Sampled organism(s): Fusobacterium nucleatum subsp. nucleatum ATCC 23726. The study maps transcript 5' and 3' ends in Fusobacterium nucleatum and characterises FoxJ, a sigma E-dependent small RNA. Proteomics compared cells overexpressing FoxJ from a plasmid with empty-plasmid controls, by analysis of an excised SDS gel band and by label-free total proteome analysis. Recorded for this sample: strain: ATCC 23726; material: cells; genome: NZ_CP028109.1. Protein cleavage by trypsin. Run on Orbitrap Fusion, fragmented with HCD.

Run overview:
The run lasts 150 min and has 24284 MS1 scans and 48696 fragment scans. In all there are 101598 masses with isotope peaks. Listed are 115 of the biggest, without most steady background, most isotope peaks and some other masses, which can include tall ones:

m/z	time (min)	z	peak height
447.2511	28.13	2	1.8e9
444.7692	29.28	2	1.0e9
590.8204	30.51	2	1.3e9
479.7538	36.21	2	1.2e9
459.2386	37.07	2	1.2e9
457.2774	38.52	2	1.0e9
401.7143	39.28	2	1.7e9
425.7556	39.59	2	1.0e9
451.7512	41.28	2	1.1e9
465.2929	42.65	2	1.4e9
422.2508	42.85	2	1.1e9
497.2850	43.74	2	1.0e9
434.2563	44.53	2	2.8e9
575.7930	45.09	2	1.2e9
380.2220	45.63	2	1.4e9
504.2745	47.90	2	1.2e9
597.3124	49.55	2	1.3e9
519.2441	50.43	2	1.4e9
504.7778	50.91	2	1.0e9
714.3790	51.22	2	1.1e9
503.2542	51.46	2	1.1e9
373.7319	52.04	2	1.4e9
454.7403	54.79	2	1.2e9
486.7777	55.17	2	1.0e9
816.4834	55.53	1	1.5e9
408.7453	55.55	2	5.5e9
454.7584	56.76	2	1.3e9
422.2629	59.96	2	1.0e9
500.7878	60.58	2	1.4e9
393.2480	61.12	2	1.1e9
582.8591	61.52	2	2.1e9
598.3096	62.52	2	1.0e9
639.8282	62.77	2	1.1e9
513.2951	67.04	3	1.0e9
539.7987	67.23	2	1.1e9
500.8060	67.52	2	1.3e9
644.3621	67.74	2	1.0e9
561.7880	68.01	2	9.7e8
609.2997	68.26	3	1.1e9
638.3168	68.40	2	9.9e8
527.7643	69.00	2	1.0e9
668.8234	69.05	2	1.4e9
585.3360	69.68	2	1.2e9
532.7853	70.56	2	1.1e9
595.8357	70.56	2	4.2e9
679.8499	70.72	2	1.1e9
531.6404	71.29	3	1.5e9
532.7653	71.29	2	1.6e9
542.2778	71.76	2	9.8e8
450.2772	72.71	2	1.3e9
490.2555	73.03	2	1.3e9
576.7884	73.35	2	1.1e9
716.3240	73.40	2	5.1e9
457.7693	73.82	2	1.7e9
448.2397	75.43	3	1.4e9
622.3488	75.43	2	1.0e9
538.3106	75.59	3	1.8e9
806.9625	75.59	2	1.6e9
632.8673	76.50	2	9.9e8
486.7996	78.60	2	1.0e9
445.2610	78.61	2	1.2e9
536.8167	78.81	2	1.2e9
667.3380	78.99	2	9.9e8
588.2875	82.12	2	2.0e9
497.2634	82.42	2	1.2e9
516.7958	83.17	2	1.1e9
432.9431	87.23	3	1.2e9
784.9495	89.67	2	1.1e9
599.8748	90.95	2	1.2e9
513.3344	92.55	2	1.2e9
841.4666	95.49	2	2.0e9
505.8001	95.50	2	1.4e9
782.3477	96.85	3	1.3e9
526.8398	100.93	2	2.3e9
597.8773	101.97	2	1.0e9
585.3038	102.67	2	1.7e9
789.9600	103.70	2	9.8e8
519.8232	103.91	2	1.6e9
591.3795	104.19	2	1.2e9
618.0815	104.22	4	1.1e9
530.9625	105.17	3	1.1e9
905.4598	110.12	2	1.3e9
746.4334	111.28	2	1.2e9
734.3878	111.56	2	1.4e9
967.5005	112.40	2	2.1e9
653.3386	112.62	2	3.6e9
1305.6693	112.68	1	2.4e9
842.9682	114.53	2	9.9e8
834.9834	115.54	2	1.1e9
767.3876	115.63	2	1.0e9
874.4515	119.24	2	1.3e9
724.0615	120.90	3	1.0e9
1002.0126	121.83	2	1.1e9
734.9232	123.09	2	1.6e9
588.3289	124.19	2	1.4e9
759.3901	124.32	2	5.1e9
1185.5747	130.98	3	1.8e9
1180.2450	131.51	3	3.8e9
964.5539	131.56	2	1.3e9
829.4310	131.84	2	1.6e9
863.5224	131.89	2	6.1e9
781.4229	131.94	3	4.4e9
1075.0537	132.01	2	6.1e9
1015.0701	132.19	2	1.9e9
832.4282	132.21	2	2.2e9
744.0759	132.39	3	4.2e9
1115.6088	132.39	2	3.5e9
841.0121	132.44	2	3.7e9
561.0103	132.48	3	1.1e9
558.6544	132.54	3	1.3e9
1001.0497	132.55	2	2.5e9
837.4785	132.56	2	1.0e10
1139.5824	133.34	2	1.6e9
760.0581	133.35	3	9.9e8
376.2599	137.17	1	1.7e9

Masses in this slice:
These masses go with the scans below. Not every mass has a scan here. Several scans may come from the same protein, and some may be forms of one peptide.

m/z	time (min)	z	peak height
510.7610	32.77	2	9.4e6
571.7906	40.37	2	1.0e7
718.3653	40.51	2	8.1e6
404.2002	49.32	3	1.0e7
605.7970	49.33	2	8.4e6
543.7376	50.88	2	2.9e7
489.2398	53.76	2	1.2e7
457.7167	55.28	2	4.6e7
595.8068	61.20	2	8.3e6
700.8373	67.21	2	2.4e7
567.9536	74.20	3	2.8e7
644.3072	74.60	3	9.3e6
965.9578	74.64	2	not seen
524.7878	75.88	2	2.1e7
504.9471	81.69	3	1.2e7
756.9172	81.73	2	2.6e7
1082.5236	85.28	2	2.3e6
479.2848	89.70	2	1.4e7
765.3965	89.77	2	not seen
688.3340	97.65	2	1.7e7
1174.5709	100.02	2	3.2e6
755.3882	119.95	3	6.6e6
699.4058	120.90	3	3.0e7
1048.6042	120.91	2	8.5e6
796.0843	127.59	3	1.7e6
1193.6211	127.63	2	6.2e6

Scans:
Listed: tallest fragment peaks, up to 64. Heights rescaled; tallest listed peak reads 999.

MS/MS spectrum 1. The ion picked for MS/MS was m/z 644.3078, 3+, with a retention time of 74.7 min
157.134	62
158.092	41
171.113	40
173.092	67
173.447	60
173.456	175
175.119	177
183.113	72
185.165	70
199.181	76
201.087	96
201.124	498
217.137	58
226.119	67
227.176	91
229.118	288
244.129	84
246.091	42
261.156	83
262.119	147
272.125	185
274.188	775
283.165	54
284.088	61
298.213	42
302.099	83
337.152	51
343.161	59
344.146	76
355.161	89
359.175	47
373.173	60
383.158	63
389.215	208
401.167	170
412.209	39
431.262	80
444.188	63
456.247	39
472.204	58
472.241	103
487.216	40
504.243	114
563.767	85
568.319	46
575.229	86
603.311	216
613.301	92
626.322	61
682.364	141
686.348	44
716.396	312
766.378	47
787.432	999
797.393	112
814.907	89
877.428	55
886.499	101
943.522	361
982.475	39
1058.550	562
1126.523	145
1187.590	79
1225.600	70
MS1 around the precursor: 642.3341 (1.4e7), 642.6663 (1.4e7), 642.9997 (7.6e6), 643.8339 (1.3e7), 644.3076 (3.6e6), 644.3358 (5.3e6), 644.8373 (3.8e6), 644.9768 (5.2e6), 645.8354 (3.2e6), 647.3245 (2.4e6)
Marked peaks:
261.16 y2+
431.26 y4+
568.32 y5+
682.36 y7+
797.39 y8+
982.48 y10+
1126.52 y12+
563.77 y12++
1225.60 y13+
613.30 y13++
201.09 b2+
244.13 y2-NH3+
444.19 b4-H2O+
575.23 b5-H2O+
173.09 a2+
Possible sequences:
  EAFNMLVGSGQDGGHGLNK	0.90

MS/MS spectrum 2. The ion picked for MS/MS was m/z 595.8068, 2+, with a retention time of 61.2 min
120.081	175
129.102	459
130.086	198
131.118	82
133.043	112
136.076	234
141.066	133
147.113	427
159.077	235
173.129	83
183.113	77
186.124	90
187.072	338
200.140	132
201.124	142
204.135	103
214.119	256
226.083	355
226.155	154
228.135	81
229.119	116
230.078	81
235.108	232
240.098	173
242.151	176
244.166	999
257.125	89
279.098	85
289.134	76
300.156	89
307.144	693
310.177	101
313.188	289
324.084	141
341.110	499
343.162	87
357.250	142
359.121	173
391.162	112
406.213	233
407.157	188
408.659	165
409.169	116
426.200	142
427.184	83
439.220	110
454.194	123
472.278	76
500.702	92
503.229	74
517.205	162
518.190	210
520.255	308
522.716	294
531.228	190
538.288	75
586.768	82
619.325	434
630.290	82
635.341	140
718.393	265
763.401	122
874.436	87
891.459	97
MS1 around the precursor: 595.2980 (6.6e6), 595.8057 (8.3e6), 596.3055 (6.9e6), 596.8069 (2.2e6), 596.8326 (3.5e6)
Marked peaks:
147.11 y1+
244.17 y2+
357.25 y3+
472.28 y4+
635.34 y5+
763.40 y6+
891.46 y7+
187.07 b2+
300.16 b3+
129.10 y1-H2O+
130.09 y1-NH3+
226.16 y2-H2O+
874.44 y7-NH3+
159.08 a2+
407.16 internal QYD
136.08 immonium Y
Possible sequences:
  GEIQQYDIPK	0.99
Apparently also in the isolation window: ENDLVVNVC[Carbamidomethyl]K/2 at m/z 595.30, with y2+ 307.14, b3+ 359.12, y3+ 406.21, y4+ 520.26, y5+ 619.33, y6+ 718.39

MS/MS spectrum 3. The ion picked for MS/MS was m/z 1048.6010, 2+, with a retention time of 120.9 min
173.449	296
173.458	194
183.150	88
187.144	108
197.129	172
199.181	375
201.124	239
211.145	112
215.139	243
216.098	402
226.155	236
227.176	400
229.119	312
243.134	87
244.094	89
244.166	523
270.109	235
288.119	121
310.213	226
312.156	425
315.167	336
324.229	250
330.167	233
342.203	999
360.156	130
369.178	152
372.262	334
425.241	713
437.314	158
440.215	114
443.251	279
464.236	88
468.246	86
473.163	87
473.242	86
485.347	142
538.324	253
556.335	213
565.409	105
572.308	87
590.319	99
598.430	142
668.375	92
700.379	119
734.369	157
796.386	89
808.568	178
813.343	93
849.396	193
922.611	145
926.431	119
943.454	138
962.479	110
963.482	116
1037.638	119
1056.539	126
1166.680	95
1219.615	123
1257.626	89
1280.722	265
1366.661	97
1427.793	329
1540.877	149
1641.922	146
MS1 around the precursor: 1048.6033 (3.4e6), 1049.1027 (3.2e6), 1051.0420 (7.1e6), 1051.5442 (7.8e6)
Marked peaks:
244.17 y2+
372.26 y3+
485.35 y4+
598.43 y5+
808.57 y7+
922.61 y8+
1037.64 y9+
1166.68 y10+
1280.72 y11+
1427.79 y12+
1540.88 y13+
1641.92 y14+
227.18 b2+
342.20 b3+
556.34 b5+
226.16 y2-H2O+
538.32 b5-H2O+
199.18 a2+
312.16 internal DLT-H2O
324.23 internal PLL
330.17 internal DLT
437.31 internal PLLL
440.22 internal DNPL
443.25 internal LDLT
473.16 internal NEDN
565.41 internal PLLLK
Possible sequences:
  ILDLTLFNEDNPLLLKPK	0.99

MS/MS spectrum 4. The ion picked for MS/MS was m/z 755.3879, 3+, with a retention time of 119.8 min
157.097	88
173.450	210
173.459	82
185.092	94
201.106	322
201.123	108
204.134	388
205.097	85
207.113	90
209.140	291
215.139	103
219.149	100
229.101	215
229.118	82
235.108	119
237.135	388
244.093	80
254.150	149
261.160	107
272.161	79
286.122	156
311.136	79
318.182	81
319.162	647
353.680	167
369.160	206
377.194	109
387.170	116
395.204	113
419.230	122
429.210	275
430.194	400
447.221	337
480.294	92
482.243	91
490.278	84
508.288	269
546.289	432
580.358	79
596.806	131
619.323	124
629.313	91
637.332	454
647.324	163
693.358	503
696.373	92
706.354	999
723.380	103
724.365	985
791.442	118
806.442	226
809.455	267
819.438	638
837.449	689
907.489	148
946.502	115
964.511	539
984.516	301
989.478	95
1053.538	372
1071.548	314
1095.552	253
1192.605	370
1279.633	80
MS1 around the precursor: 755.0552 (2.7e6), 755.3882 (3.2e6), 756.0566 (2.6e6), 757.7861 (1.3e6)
Marked peaks:
204.13 y2+
319.16 y3+
447.22 y4+
546.29 y5+
693.36 y6+
806.44 y7+
907.49 y8+
964.51 y9+
1095.55 y10+
1192.61 y11+
596.81 y11++
1279.63 y12+
237.14 b2+
395.20 b4+
508.29 b5+
637.33 b6+
724.37 b7+
837.45 b8+
419.23 b8++
984.52 b9+
1071.55 b10+
429.21 y4-H2O+
430.19 y4-NH3+
946.50 y9-H2O+
377.19 b4-H2O+
490.28 b5-H2O+
619.32 b6-H2O+
706.35 b7-H2O+
353.68 b7-H2O++
819.44 b8-H2O+
1053.54 b10-H2O+
209.14 a2+
480.29 a5+
696.37 a7+
809.46 a8+
157.10 internal VG
185.09 internal SP
201.11 internal PM-CO
201.12 internal SI
207.11 internal FS-CO
215.14 internal TL
229.10 internal PM
235.11 internal FS
244.09 internal QN[Deamidated]
254.15 internal GTL-H2O
261.16 internal IF
272.16 internal GTL
286.12 internal PMG
387.17 internal PMGT
647.32 internal PMGTLF
Possible sequences:
  HVGTLESIFSPMGTLFVQN[Deamidated]GK with an M+1 precursor	0.90

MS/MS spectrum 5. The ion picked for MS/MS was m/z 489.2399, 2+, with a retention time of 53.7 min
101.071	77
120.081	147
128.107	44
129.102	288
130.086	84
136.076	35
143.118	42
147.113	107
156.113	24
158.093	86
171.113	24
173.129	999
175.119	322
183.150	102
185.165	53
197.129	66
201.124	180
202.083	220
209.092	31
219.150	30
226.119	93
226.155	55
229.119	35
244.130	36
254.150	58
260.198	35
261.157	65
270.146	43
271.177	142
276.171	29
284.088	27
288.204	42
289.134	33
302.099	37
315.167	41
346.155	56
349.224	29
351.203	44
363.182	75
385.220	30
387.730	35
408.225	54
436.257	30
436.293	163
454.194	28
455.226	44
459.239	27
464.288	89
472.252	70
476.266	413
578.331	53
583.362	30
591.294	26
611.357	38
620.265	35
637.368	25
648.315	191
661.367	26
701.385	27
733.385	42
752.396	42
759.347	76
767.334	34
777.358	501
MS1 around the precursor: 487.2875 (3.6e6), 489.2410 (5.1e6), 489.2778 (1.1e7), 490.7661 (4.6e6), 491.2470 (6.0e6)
Marked peaks:
175.12 y1+
363.18 y3+
476.27 y4+
591.29 y5+
648.32 y6+
777.36 y7+
201.12 b2+
158.09 y1-NH3+
289.13 y2-NH3+
346.16 y3-NH3+
459.24 y4-NH3+
759.35 y7-H2O+
173.13 a2+
143.12 internal LG-CO
171.11 internal LG
229.12 internal VE
284.09 internal EGD-H2O
302.10 internal EGD
Possible sequences:
  TVEGDLGMR	0.99

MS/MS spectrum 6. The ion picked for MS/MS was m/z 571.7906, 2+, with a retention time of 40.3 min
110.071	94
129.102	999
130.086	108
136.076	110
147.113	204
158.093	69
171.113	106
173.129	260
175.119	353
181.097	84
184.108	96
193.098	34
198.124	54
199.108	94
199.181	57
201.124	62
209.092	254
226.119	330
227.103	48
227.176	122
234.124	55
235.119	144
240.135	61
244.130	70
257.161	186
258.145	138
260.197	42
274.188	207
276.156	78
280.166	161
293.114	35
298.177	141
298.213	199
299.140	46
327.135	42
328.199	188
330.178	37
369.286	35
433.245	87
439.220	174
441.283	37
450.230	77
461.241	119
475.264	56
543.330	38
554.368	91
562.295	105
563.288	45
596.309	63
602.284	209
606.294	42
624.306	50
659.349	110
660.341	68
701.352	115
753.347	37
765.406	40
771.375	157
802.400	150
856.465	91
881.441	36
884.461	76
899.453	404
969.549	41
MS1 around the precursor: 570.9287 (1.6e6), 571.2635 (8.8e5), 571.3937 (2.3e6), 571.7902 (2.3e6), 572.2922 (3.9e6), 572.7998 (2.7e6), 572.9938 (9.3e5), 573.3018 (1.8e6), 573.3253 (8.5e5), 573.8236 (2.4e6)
Marked peaks:
147.11 y1+
276.16 y2+
439.22 y3+
602.28 y4+
701.35 y5+
802.40 y6+
899.45 y7+
450.23 y7++
244.13 b2+
129.10 y1-H2O+
130.09 y1-NH3+
258.15 y2-H2O+
881.44 y7-H2O+
226.12 b2-H2O+
227.10 b2-NH3+
280.17 internal PTV-H2O
298.18 internal PTV
461.24 internal PTVY
624.31 internal PTVYY
753.35 internal PTVYYE
136.08 immonium Y
Possible sequences:
  DKPTVYYEK	0.99

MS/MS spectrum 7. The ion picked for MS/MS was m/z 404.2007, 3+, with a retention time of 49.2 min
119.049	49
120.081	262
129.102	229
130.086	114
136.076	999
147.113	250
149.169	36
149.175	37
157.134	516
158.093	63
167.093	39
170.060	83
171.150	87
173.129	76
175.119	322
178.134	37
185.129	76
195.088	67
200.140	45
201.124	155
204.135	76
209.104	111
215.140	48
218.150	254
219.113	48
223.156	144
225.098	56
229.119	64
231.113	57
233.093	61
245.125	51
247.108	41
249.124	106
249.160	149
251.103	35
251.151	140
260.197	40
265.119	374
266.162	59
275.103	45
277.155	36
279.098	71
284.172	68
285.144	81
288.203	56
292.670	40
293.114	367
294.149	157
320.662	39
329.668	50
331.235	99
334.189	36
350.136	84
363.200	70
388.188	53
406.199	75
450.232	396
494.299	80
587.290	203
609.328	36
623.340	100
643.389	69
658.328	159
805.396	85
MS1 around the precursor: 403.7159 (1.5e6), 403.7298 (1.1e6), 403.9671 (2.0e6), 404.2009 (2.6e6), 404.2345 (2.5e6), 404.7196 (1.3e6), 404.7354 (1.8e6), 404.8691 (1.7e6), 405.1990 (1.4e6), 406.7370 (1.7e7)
Marked peaks:
175.12 y1+
363.20 y3+
450.23 y4+
587.29 y5+
294.15 y5++
658.33 y6+
329.67 y6++
805.40 y7+
277.16 b2+
406.20 b3+
158.09 y1-NH3+
245.13 y2-NH3+
285.14 y5-H2O++
320.66 y6-H2O++
388.19 b3-H2O+
249.16 a2+
209.10 internal AH
219.11 internal FA
225.10 internal HS
265.12 internal YE-CO
275.10 internal YE-H2O
293.11 internal YE
120.08 immonium F
136.08 immonium Y
Possible sequences:
  LYEFAHSTSR	0.99

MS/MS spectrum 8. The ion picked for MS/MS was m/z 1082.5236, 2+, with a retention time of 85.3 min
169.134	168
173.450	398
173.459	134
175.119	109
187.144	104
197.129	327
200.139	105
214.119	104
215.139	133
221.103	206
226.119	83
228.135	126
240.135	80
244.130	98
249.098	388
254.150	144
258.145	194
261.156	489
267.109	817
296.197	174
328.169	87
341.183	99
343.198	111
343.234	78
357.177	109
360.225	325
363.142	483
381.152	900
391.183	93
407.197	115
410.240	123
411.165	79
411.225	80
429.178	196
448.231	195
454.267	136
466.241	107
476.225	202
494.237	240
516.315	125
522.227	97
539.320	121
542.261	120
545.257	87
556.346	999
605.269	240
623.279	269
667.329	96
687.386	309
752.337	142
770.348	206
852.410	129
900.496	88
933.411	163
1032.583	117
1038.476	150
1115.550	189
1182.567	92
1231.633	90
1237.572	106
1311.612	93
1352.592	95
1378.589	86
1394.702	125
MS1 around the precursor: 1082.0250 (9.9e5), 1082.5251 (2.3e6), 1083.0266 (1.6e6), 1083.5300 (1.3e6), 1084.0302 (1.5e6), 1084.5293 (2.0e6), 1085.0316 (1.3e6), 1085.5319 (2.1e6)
Marked peaks:
261.16 y2+
360.23 y3+
556.35 y5+
687.39 y6+
900.50 y8+
1231.63 y11+
1394.70 y12+
267.11 b2+
381.15 b3+
494.24 b4+
623.28 b5+
770.35 b6+
933.41 b7+
1378.59 b11+
244.13 y2-NH3+
343.20 y3-NH3+
539.32 y5-NH3+
249.10 b2-H2O+
363.14 b3-H2O+
476.23 b4-H2O+
605.27 b5-H2O+
752.34 b6-H2O+
466.24 a4+
169.13 internal PV-CO
197.13 internal PV
200.14 internal NI-CO
214.12 internal NV
228.14 internal NI
296.20 internal PVV
328.17 internal VMP
357.18 internal NIE
410.24 internal PVVN
Possible sequences:
  EHNIEFYTTENVMPVVNK	0.99

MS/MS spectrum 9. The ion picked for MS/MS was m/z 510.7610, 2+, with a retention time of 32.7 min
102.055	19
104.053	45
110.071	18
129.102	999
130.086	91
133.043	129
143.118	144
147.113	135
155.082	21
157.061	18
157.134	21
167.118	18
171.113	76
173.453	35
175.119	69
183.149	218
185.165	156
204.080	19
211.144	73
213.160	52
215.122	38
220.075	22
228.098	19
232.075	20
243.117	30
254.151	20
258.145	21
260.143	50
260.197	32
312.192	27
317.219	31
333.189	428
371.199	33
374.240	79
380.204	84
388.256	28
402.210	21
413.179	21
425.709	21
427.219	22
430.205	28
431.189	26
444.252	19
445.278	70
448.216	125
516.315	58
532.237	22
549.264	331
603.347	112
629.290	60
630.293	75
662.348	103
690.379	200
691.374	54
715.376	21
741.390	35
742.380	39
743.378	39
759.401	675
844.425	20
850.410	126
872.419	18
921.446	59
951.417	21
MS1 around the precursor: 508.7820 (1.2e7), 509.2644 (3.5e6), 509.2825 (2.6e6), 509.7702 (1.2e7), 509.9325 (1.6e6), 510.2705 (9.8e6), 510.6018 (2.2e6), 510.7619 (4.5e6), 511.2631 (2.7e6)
Marked peaks:
147.11 y1+
260.20 y2+
317.22 y3+
374.24 y4+
445.28 y5+
516.32 y6+
603.35 y7+
690.38 y8+
850.41 y9+
425.71 y9++
921.45 y10+
171.11 b2+
129.10 y1-H2O+
130.09 y1-NH3+
143.12 a2+
133.04 immonium C(cam)
Possible sequences:
  VAC[Carbamidomethyl]SSAAGGLK	0.99

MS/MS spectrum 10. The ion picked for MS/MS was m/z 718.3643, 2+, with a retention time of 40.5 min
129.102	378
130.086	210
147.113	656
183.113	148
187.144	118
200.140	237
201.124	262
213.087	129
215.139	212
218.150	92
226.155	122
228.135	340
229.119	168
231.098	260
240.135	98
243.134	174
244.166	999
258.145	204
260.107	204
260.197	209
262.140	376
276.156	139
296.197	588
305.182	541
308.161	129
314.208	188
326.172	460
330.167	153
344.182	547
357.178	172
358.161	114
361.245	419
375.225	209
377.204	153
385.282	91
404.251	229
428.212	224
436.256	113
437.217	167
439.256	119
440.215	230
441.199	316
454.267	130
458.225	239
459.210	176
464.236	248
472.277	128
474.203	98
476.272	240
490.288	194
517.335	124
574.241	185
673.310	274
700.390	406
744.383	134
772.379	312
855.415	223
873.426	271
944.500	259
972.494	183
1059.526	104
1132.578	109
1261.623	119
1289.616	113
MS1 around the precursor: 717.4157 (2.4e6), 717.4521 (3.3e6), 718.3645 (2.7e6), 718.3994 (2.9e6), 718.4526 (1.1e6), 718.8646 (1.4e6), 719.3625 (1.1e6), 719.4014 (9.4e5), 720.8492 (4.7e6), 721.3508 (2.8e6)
Marked peaks:
147.11 y1+
276.16 y2+
377.20 y3+
464.24 y4+
574.24 b5+
673.31 b6+
772.38 b7+
873.43 b8+
437.22 b8++
972.49 b9+
1059.53 b10+
1289.62 b12+
129.10 y1-H2O+
130.09 y1-NH3+
258.15 y2-H2O+
1261.62 y12-H2O+
855.42 b8-H2O+
428.21 b8-H2O++
744.38 a7+
944.50 a9+
357.18 internal GAEV
Possible sequences:
  RC[Carbamidomethyl]GAEVVTVSTEK	0.99

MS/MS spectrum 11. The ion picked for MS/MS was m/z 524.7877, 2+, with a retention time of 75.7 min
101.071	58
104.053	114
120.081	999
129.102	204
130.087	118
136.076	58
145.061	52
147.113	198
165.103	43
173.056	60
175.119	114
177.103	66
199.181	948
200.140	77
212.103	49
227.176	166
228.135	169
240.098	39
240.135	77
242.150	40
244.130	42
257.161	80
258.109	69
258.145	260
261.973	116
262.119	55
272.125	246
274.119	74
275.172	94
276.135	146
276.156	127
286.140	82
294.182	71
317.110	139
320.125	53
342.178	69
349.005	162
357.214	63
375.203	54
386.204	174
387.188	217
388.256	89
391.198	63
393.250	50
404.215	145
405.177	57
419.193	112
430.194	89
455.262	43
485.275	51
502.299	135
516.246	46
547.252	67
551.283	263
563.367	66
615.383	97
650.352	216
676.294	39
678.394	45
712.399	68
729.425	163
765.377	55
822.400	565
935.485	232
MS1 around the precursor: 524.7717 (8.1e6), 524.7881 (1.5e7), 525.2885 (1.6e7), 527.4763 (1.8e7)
Marked peaks:
147.11 y1+
276.16 y2+
404.22 y3+
551.28 y4+
650.35 y5+
765.38 y6+
822.40 y7+
935.49 y8+
227.18 b2+
129.10 y1-H2O+
130.09 y1-NH3+
258.15 y2-H2O+
386.20 y3-H2O+
387.19 y3-NH3+
199.18 a2+
145.06 internal GD-CO
173.06 internal GD
240.10 internal QE-H2O
258.11 internal QE
272.13 internal GDV
276.14 internal FQ
286.14 internal LGD
375.20 internal VFQ
405.18 internal FQE
419.19 internal GDVF
101.07 immonium Q
120.08 immonium F
Possible sequences:
  ILGDVFQEK	0.99

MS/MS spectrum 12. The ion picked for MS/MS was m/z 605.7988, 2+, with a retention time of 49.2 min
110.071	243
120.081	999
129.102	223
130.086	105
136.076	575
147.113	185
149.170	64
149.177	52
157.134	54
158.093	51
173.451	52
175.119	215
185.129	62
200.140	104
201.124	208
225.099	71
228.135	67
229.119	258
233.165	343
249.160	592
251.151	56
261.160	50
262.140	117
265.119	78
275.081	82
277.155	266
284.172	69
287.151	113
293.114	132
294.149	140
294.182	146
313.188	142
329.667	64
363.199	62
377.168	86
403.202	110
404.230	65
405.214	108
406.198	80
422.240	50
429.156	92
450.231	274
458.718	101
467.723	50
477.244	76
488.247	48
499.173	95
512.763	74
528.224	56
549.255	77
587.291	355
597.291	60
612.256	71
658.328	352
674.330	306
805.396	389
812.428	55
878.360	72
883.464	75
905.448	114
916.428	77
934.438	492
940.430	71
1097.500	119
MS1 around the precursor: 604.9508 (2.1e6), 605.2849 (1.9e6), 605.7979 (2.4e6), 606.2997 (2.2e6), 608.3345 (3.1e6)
The same neutral mass as scan 7, in a different charge state and at about the same time. Recurring here: that scan's y1+, y3+, y4+, y5+, y5++, y6+, y6++ and y7+.
Marked peaks:
175.12 y1+
363.20 y3+
450.23 y4+
587.29 y5+
294.15 y5++
658.33 y6+
329.67 y6++
805.40 y7+
403.20 y7++
934.44 y8+
467.72 y8++
1097.50 y9+
549.26 y9++
277.16 b2+
406.20 b3+
158.09 y1-NH3+
916.43 y8-H2O+
458.72 y8-H2O++
249.16 a2+
225.10 internal HS
265.12 internal YE-CO
293.11 internal YE
110.07 immonium H
120.08 immonium F
136.08 immonium Y
Possible sequences:
  LYEFAHSTSR	0.99

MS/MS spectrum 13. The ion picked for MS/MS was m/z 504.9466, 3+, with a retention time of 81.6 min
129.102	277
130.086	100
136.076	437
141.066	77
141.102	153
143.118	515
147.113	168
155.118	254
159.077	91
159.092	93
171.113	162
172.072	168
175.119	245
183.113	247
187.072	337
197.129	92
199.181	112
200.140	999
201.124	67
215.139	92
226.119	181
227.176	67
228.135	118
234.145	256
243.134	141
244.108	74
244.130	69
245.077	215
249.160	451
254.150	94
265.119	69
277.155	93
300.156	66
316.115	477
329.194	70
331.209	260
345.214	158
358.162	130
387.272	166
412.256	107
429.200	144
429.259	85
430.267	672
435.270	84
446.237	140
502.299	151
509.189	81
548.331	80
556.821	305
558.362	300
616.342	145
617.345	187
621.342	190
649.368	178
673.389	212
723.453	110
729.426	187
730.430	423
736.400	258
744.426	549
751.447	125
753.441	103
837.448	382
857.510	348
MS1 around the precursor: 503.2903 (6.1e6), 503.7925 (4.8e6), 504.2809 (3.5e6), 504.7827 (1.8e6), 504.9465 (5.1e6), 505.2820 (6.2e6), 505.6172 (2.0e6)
Marked peaks:
147.11 y1+
234.15 y2+
430.27 y4+
558.36 y5+
673.39 y6+
744.43 y7+
857.51 y8+
429.26 y8++
228.14 b2+
129.10 y1-H2O+
130.09 y1-NH3+
412.26 y4-H2O+
200.14 a2+
300.16 internal IAD
316.12 internal ADE
358.16 internal DEL
429.20 internal IADE
Possible sequences:
  NIADELLADKPVSK	0.99

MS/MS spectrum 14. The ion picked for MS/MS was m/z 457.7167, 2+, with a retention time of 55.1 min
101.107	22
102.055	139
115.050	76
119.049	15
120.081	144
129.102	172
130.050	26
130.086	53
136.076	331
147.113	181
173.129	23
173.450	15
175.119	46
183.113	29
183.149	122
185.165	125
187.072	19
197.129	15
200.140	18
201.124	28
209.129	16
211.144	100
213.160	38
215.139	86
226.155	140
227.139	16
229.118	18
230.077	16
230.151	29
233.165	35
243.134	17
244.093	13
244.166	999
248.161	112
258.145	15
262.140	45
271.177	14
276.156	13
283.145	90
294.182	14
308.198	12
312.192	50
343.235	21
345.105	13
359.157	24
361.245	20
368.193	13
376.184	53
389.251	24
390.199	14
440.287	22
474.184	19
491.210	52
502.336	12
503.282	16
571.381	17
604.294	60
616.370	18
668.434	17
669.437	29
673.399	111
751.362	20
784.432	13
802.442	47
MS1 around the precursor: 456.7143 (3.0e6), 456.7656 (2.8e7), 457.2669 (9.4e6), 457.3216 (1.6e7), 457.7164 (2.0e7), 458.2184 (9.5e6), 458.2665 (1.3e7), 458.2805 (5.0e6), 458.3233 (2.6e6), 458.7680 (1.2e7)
Marked peaks:
147.11 y1+
262.14 y2+
376.18 y3+
491.21 y4+
604.29 y5+
751.36 y6+
129.10 y1-H2O+
130.09 y1-NH3+
359.16 y3-NH3+
474.18 y4-NH3+
283.15 a2+
345.11 internal DND
101.11 immonium K
120.08 immonium F
136.08 immonium Y
Possible sequences:
  YFLDNDK	0.99
Apparently also in the isolation window: LEGNITIR/2 at m/z 458.27, with y1+ 175.12, b2+ 243.13, y3+ 389.25, y4+ 502.34, y6+ 673.40, y7+ 802.44

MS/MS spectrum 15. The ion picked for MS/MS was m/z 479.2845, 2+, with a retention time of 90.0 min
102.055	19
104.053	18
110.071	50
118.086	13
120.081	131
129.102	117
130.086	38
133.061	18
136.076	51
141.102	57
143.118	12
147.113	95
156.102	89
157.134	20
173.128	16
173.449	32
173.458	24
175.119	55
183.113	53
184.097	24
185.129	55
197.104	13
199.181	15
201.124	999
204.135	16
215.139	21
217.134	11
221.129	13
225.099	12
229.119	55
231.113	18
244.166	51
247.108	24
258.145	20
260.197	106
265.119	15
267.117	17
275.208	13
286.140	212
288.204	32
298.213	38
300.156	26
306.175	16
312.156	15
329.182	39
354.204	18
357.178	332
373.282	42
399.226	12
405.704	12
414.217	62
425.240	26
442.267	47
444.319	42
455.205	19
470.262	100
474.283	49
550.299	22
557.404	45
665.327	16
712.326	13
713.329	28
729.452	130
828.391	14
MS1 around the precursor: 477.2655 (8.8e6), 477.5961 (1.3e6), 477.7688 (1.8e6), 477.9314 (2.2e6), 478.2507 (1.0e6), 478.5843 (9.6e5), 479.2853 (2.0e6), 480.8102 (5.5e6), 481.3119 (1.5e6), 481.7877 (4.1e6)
Marked peaks:
147.11 y1+
260.20 y2+
373.28 y3+
444.32 y4+
557.40 y5+
729.45 y7+
229.12 b2+
286.14 b3+
129.10 y1-H2O+
130.09 y1-NH3+
201.12 a2+
258.15 a3+
157.13 internal IA-CO
185.13 internal IA
298.21 internal IAI
300.16 internal DIA
357.18 internal GDIA
399.23 internal IGDI
Possible sequences:
  DIGDIAILK	0.99

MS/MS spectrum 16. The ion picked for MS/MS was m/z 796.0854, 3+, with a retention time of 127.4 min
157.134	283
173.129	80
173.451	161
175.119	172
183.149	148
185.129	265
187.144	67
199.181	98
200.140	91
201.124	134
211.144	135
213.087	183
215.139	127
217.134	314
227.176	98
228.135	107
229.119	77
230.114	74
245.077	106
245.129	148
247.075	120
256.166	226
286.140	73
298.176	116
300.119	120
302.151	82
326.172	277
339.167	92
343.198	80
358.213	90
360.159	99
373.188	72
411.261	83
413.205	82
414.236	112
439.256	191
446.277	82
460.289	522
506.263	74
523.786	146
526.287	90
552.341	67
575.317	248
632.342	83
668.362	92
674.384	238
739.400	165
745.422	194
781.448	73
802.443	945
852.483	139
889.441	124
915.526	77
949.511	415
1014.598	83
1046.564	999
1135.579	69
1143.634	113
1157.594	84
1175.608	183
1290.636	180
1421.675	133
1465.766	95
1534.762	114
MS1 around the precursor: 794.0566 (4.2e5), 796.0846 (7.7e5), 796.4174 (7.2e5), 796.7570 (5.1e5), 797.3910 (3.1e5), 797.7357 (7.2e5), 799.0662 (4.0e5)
Marked peaks:
175.12 y1+
460.29 y4+
575.32 y5+
674.38 y6+
745.42 y7+
802.44 y8+
949.51 y9+
1046.56 y10+
523.79 y10++
1175.61 y11+
1290.64 y12+
1421.68 y13+
1534.76 y14+
185.13 b2+
256.17 b3+
414.24 b5+
739.40 b8+
852.48 b9+
1157.59 y11-H2O+
157.13 a2+
187.14 internal IT-CO
199.18 internal II-CO
201.12 internal DI-CO
213.09 internal PD
215.14 internal IT
217.13 internal PF-CO
227.18 internal II
228.14 internal GAV
229.12 internal DI
230.11 internal AAS
245.08 internal DE
245.13 internal PF
247.08 internal MD
286.14 internal AVD
300.12 internal SPD
302.15 internal PFG
326.17 internal PDI
343.20 internal LAAS
360.16 internal LMD
373.19 internal PFGA
413.21 internal SPDI
439.26 internal PDII
552.34 internal PDIIL
Possible sequences:
  ALAASPDIILMDEPFGAVDAITR	0.99

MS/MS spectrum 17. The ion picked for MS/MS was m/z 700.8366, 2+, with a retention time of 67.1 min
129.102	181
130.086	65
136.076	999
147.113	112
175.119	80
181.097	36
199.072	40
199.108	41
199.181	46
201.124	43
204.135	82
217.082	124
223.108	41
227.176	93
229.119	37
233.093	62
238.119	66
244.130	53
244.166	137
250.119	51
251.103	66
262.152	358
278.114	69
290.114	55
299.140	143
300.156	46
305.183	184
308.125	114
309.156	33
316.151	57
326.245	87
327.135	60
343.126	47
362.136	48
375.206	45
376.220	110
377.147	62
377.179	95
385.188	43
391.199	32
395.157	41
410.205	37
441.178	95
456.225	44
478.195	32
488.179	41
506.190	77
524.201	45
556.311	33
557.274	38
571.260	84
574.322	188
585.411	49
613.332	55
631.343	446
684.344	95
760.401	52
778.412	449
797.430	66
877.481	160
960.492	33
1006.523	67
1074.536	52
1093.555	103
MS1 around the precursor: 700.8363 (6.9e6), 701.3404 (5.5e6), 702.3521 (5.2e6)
Marked peaks:
147.11 y1+
204.14 y2+
305.18 y3+
376.22 y4+
574.32 y6+
631.34 y7+
778.41 y8+
877.48 y9+
1006.52 y10+
1093.56 y11+
308.13 b3+
395.16 b4+
524.20 b5+
129.10 y1-H2O+
130.09 y1-NH3+
556.31 y6-H2O+
613.33 y7-H2O+
760.40 y8-H2O+
290.11 b3-H2O+
377.15 b4-H2O+
506.19 b5-H2O+
181.10 internal PT-H2O
199.07 internal SE-H2O
199.11 internal PT
201.12 internal EV-CO
217.08 internal SE
223.11 internal YS-CO
229.12 internal EV
233.09 internal YS-H2O
251.10 internal YS
316.15 internal SEV
136.08 immonium Y
Possible sequences:
  SGYSEVFGPTATGK	0.99

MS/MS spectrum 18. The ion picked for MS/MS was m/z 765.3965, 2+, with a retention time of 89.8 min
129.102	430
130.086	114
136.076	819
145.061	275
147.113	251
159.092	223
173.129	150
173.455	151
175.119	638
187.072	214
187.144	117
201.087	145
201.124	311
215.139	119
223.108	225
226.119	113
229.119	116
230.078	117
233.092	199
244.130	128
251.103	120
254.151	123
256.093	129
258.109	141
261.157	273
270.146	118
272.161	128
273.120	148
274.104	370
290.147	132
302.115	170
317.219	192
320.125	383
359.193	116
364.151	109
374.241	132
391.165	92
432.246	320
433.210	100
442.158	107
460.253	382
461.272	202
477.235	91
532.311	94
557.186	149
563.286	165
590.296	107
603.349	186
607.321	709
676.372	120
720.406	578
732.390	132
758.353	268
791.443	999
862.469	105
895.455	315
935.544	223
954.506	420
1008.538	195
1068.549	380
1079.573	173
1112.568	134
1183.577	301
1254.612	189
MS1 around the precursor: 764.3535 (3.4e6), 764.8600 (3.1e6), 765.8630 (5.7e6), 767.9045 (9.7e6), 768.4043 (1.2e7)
Marked peaks:
147.11 y1+
261.16 y2+
374.24 y3+
461.27 y4+
532.31 y5+
603.35 y6+
732.39 y7+
895.46 y8+
1008.54 y9+
1079.57 y10+
251.10 b2+
129.10 y1-H2O+
130.09 y1-NH3+
244.13 y2-NH3+
233.09 b2-H2O+
320.13 b3-H2O+
433.21 b4-H2O+
223.11 a2+
254.15 internal SLA-H2O
272.16 internal SLA
359.19 internal SSLA
364.15 internal YEA
477.24 internal ALYE
136.08 immonium Y
Possible sequences:
  YSSLALYEAASLNK	0.99
Apparently also in the isolation window: SGEADNYAIFGIDR/2 at m/z 764.36, with b2+ 145.06, y1+ 175.12, b3+ 274.10, y2+ 290.15, y4+ 460.25, y5+ 607.32, y6+ 720.41, y7+ 791.44, y8+ 954.51, y9+ 1068.55, y10+ 1183.58, y11+ 1254.61

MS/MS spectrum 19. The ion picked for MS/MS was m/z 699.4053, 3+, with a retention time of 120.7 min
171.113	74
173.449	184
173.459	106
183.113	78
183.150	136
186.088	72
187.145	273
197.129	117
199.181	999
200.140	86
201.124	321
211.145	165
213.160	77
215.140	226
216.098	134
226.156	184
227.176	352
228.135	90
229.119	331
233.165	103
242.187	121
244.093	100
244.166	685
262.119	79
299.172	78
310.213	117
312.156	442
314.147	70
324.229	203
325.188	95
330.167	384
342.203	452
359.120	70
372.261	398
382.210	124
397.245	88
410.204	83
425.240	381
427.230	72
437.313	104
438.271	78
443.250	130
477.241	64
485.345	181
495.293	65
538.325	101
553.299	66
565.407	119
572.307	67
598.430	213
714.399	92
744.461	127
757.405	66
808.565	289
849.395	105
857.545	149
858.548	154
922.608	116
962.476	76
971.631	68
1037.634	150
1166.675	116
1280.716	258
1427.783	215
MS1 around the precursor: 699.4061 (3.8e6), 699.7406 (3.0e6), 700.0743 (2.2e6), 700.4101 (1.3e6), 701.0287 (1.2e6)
Same neutral mass as scan 3, in a different charge state and at about the same time. Shared peaks include that scan's y4+, y5+, y7+, y8+, y9+, y10+, y11+ and y12+.
Marked peaks:
244.17 y2+
372.26 y3+
485.35 y4+
598.43 y5+
808.57 y7+
922.61 y8+
1037.63 y9+
1166.68 y10+
1280.72 y11+
1427.78 y12+
714.40 y12++
227.18 b2+
342.20 b3+
226.16 y2-H2O+
538.33 b5-H2O+
199.18 a2+
183.15 internal PL-CO
187.15 internal LT-CO
197.13 internal LT-H2O
201.12 internal LD-CO
211.15 internal PL
215.14 internal LT
216.10 internal NE-CO
229.12 internal LD
242.19 internal LK
244.09 internal NE
262.12 internal FN
312.16 internal DLT-H2O
324.23 internal PLL
325.19 internal NPL
330.17 internal DLT
359.12 internal NED
437.31 internal PLLL
438.27 internal NPLL
443.25 internal LDLT
565.41 internal PLLLK
Possible sequences:
  ILDLTLFNEDNPLLLKPK	0.98

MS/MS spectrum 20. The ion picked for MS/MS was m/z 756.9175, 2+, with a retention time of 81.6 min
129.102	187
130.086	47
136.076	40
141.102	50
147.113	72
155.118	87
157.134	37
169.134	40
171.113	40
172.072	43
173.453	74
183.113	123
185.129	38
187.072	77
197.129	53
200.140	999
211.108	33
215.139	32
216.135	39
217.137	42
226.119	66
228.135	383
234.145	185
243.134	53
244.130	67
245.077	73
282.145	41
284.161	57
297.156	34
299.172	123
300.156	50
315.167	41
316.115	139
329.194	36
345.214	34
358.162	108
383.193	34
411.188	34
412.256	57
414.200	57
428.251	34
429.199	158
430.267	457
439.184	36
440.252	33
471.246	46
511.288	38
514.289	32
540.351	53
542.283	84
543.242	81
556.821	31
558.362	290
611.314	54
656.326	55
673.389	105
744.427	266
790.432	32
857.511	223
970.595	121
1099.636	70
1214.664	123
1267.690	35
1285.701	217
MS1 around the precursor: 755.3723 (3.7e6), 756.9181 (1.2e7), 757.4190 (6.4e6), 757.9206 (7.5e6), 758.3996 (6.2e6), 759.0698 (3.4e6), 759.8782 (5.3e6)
Same neutral mass as scan 13, at another charge and at about the same time. Recurring here: scan 13's b2+, y1+, y2+, y4+, y5+, y6+, y7+ and y8+.
Marked peaks:
147.11 y1+
234.15 y2+
430.27 y4+
558.36 y5+
673.39 y6+
744.43 y7+
857.51 y8+
970.60 y9+
1099.64 y10+
1214.66 y11+
1285.70 y12+
228.14 b2+
299.17 b3+
414.20 b4+
543.24 b5+
656.33 b6+
542.28 b10++
129.10 y1-H2O+
130.09 y1-NH3+
216.14 y2-H2O+
412.26 y4-H2O+
540.35 y5-H2O+
1267.69 y12-H2O+
211.11 b2-NH3+
282.15 b3-NH3+
200.14 a2+
157.13 internal IA-CO
169.13 internal PV-CO
185.13 internal IA
187.07 internal AD
197.13 internal PV
215.14 internal EL-CO
243.13 internal EL
244.13 internal DK
245.08 internal DE
284.16 internal PVS
300.16 internal IAD
315.17 internal ADK
316.12 internal ADE
358.16 internal DEL
428.25 internal LADK
429.20 internal IADE
440.25 internal DKPV
471.25 internal DELL
Possible sequences:
  NIADELLADKPVSK	0.99

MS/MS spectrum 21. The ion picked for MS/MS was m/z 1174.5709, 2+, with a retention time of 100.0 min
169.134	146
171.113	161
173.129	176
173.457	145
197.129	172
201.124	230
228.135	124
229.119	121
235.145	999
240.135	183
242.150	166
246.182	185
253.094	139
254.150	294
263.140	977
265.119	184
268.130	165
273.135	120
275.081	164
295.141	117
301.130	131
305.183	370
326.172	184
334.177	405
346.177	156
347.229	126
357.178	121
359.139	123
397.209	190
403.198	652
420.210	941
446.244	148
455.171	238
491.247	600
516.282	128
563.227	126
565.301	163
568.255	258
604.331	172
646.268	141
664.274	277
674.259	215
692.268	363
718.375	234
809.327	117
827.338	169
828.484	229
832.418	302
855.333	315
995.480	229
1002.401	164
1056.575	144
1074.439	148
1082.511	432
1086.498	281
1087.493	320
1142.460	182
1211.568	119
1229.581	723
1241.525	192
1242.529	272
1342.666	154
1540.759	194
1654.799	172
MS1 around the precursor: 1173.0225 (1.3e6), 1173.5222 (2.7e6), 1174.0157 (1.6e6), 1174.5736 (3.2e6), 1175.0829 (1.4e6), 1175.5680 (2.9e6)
Marked peaks:
305.18 y3+
420.21 y4+
491.25 y5+
604.33 y6+
718.38 y7+
832.42 y8+
995.48 y9+
1082.51 y10+
1229.58 y11+
1342.67 y12+
1540.76 y14+
1654.80 y16+
263.14 b2+
334.18 b3+
1211.57 y11-H2O+
403.20 b4-H2O+
516.28 b5-H2O+
235.15 a2+
171.11 internal VA
173.13 internal SI-CO
201.12 internal SI
228.14 internal NL
275.08 internal C[Carbamidomethyl]GG
357.18 internal LAN[Deamidated]G
Possible sequences:
  YVASIC[Carbamidomethyl]GGPTIFSYNNLAN[Deamidated]GTK	0.99

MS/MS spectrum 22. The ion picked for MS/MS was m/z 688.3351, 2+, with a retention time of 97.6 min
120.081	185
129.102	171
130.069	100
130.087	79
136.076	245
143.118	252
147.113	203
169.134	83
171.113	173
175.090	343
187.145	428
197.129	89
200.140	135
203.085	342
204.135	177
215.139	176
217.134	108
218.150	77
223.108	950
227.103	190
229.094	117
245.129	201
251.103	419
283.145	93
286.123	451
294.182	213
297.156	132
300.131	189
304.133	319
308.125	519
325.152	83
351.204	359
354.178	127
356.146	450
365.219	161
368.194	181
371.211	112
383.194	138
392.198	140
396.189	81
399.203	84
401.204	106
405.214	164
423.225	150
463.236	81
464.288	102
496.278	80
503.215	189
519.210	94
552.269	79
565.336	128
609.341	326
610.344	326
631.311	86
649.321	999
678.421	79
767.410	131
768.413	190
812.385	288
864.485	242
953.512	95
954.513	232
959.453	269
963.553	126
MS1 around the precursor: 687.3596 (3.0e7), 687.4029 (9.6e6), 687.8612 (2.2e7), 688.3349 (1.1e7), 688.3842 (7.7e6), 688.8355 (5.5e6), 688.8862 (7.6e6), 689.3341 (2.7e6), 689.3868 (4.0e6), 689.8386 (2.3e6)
Marked peaks:
147.11 y1+
294.18 y2+
423.23 y3+
552.27 y4+
649.32 y5+
812.39 y6+
959.45 y7+
203.09 b2+
304.13 b3+
129.10 y1-H2O+
130.09 y1-NH3+
405.21 y3-H2O+
631.31 y5-H2O+
286.12 b3-H2O+
399.20 b4-H2O+
175.09 a2+
356.15 internal PEE
503.22 internal PEEF
519.21 internal YPEE
120.08 immonium F
136.08 immonium Y
Possible sequences:
  MATIFYPEEFK	0.99
Apparently also in the isolation window: IGGNAVADITIFGK/2 at m/z 688.38, with b2+ 171.11, y2+ 204.14, y3+ 351.20, y4+ 464.29, y5+ 565.34, y6+ 678.42, y8+ 864.49, y9+ 963.55

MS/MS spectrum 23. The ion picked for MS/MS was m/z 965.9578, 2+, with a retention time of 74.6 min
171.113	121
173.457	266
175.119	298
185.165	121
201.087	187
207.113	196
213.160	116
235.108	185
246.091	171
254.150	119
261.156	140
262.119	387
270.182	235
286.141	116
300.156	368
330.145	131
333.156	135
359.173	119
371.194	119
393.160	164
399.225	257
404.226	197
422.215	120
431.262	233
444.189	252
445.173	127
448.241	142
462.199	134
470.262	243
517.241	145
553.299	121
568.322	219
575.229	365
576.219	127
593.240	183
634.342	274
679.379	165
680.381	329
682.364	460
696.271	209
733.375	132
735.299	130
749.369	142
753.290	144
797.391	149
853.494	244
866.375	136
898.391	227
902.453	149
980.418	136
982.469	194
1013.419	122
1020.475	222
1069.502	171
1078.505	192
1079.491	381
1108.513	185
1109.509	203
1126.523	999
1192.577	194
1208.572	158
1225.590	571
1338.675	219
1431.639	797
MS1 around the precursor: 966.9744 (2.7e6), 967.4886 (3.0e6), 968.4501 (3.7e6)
Same neutral mass as scan 1, at another charge and at about the same time. Shared peaks include that scan's y2+, y4+, y5+, y7+, y8+, y10+, y12+ and y13+.
Marked peaks:
261.16 y2+
431.26 y4+
568.32 y5+
682.36 y7+
797.39 y8+
982.47 y10+
1069.50 y11+
1126.52 y12+
1225.59 y13+
1338.68 y14+
201.09 b2+
462.20 b4+
593.24 b5+
1108.51 y12-H2O+
1208.57 y13-NH3+
330.15 b3-H2O+
444.19 b4-H2O+
445.17 b4-NH3+
575.23 b5-H2O+
576.22 b5-NH3+
270.18 internal LVG
333.16 internal AFN
359.17 internal NML
393.16 internal FNM
422.22 internal HGLN
1109.51 y12-H2O+ iso1
Possible sequences:
  EAFNMLVGSGQDGGHGLNK	0.99

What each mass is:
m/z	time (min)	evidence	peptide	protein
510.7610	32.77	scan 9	VAC[Carbamidomethyl]SSAAGGLK	MutL protein (D5RCS3)
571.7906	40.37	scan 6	DKPTVYYEK	FMN-binding domain protein (D5RDR9)
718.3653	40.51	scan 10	RC[Carbamidomethyl]GAEVVTVSTEK	DJ-1 family protein (D5RCL5)
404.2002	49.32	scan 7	LYEFAHSTSR	FMN-binding domain protein (D5RDR9)
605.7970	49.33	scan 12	LYEFAHSTSR	FMN-binding domain protein (D5RDR9)
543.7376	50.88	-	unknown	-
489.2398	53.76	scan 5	TVEGDLGMR	MutL protein (D5RCS3)
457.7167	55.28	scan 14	YFLDNDK	DJ-1 family protein (D5RCL5)
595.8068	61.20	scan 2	GEIQQYDIPK	ABC transporter, ATP-binding protein (D5RDH9)
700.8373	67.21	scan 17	SGYSEVFGPTATGK	FMN-binding domain protein (D5RDR9)
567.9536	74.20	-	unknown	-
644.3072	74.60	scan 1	EAFNMLVGSGQDGGHGLNK	FMN-binding domain protein (D5RDR9)
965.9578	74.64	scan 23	EAFNMLVGSGQDGGHGLNK	FMN-binding domain protein (D5RDR9)
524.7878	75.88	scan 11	ILGDVFQEK	FMN-binding domain protein (D5RDR9)
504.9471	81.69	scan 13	NIADELLADKPVSK	FMN-binding domain protein (D5RDR9)
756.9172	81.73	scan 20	NIADELLADKPVSK	FMN-binding domain protein (D5RDR9)
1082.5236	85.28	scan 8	EHNIEFYTTENVMPVVNK	MutL protein (D5RCS3)
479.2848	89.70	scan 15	DIGDIAILK	FMN-binding domain protein (D5RDR9)
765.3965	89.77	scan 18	YSSLALYEAASLNK	MutL protein (D5RCS3)
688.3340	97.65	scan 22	MATIFYPEEFK	FMN-binding domain protein (D5RDR9)
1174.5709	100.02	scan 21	YVASIC[Carbamidomethyl]GGPTIFSYNNLAN[Deamidated]GTK	DJ-1 family protein (D5RCL5)
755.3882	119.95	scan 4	HVGTLESIFSPMGTLFVQN[Deamidated]GK with an M+1 precursor	MutL protein (D5RCS3)
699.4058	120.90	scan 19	ILDLTLFNEDNPLLLKPK	MutL protein (D5RCS3)
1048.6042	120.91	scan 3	ILDLTLFNEDNPLLLKPK	MutL protein (D5RCS3)
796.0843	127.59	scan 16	ALAASPDIILMDEPFGAVDAITR	ABC transporter, ATP-binding protein (D5RDH9)
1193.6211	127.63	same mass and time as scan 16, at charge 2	ALAASPDIILMDEPFGAVDAITR	ABC transporter, ATP-binding protein (D5RDH9)

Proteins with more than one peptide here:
- Scans 1, 6, 7, 11, 12, 13, 15, 17, 20, 22 and 23: 8 peptides of FMN-binding domain protein (HMPREF0397_1354, D5RDR9). These scans cover residues 70-78, 190-208, 293-301, 328-350, 364-377, 436-445 and 456-466 of its 506 residues.
- Scans 2 and 16: 2 peptides of ABC transporter, ATP-binding protein (HMPREF0397_1264, D5RDH9). These scans cover residues 148-170 and 211-220 of its 240 residues.
- Scans 3, 4, 5, 8, 9, 18 and 19: 6 peptides of MutL protein (HMPREF0397_1008, D5RCS3). These scans cover residues 70-80, 178-195, 289-311, 364-384 and 408-425 of its 462 residues.
- Scans 10, 14 and 21: 3 peptides of DJ-1 family protein (HMPREF0397_0950, D5RCL5). These scans cover residues 25-37 and 90-118 of its 182 residues.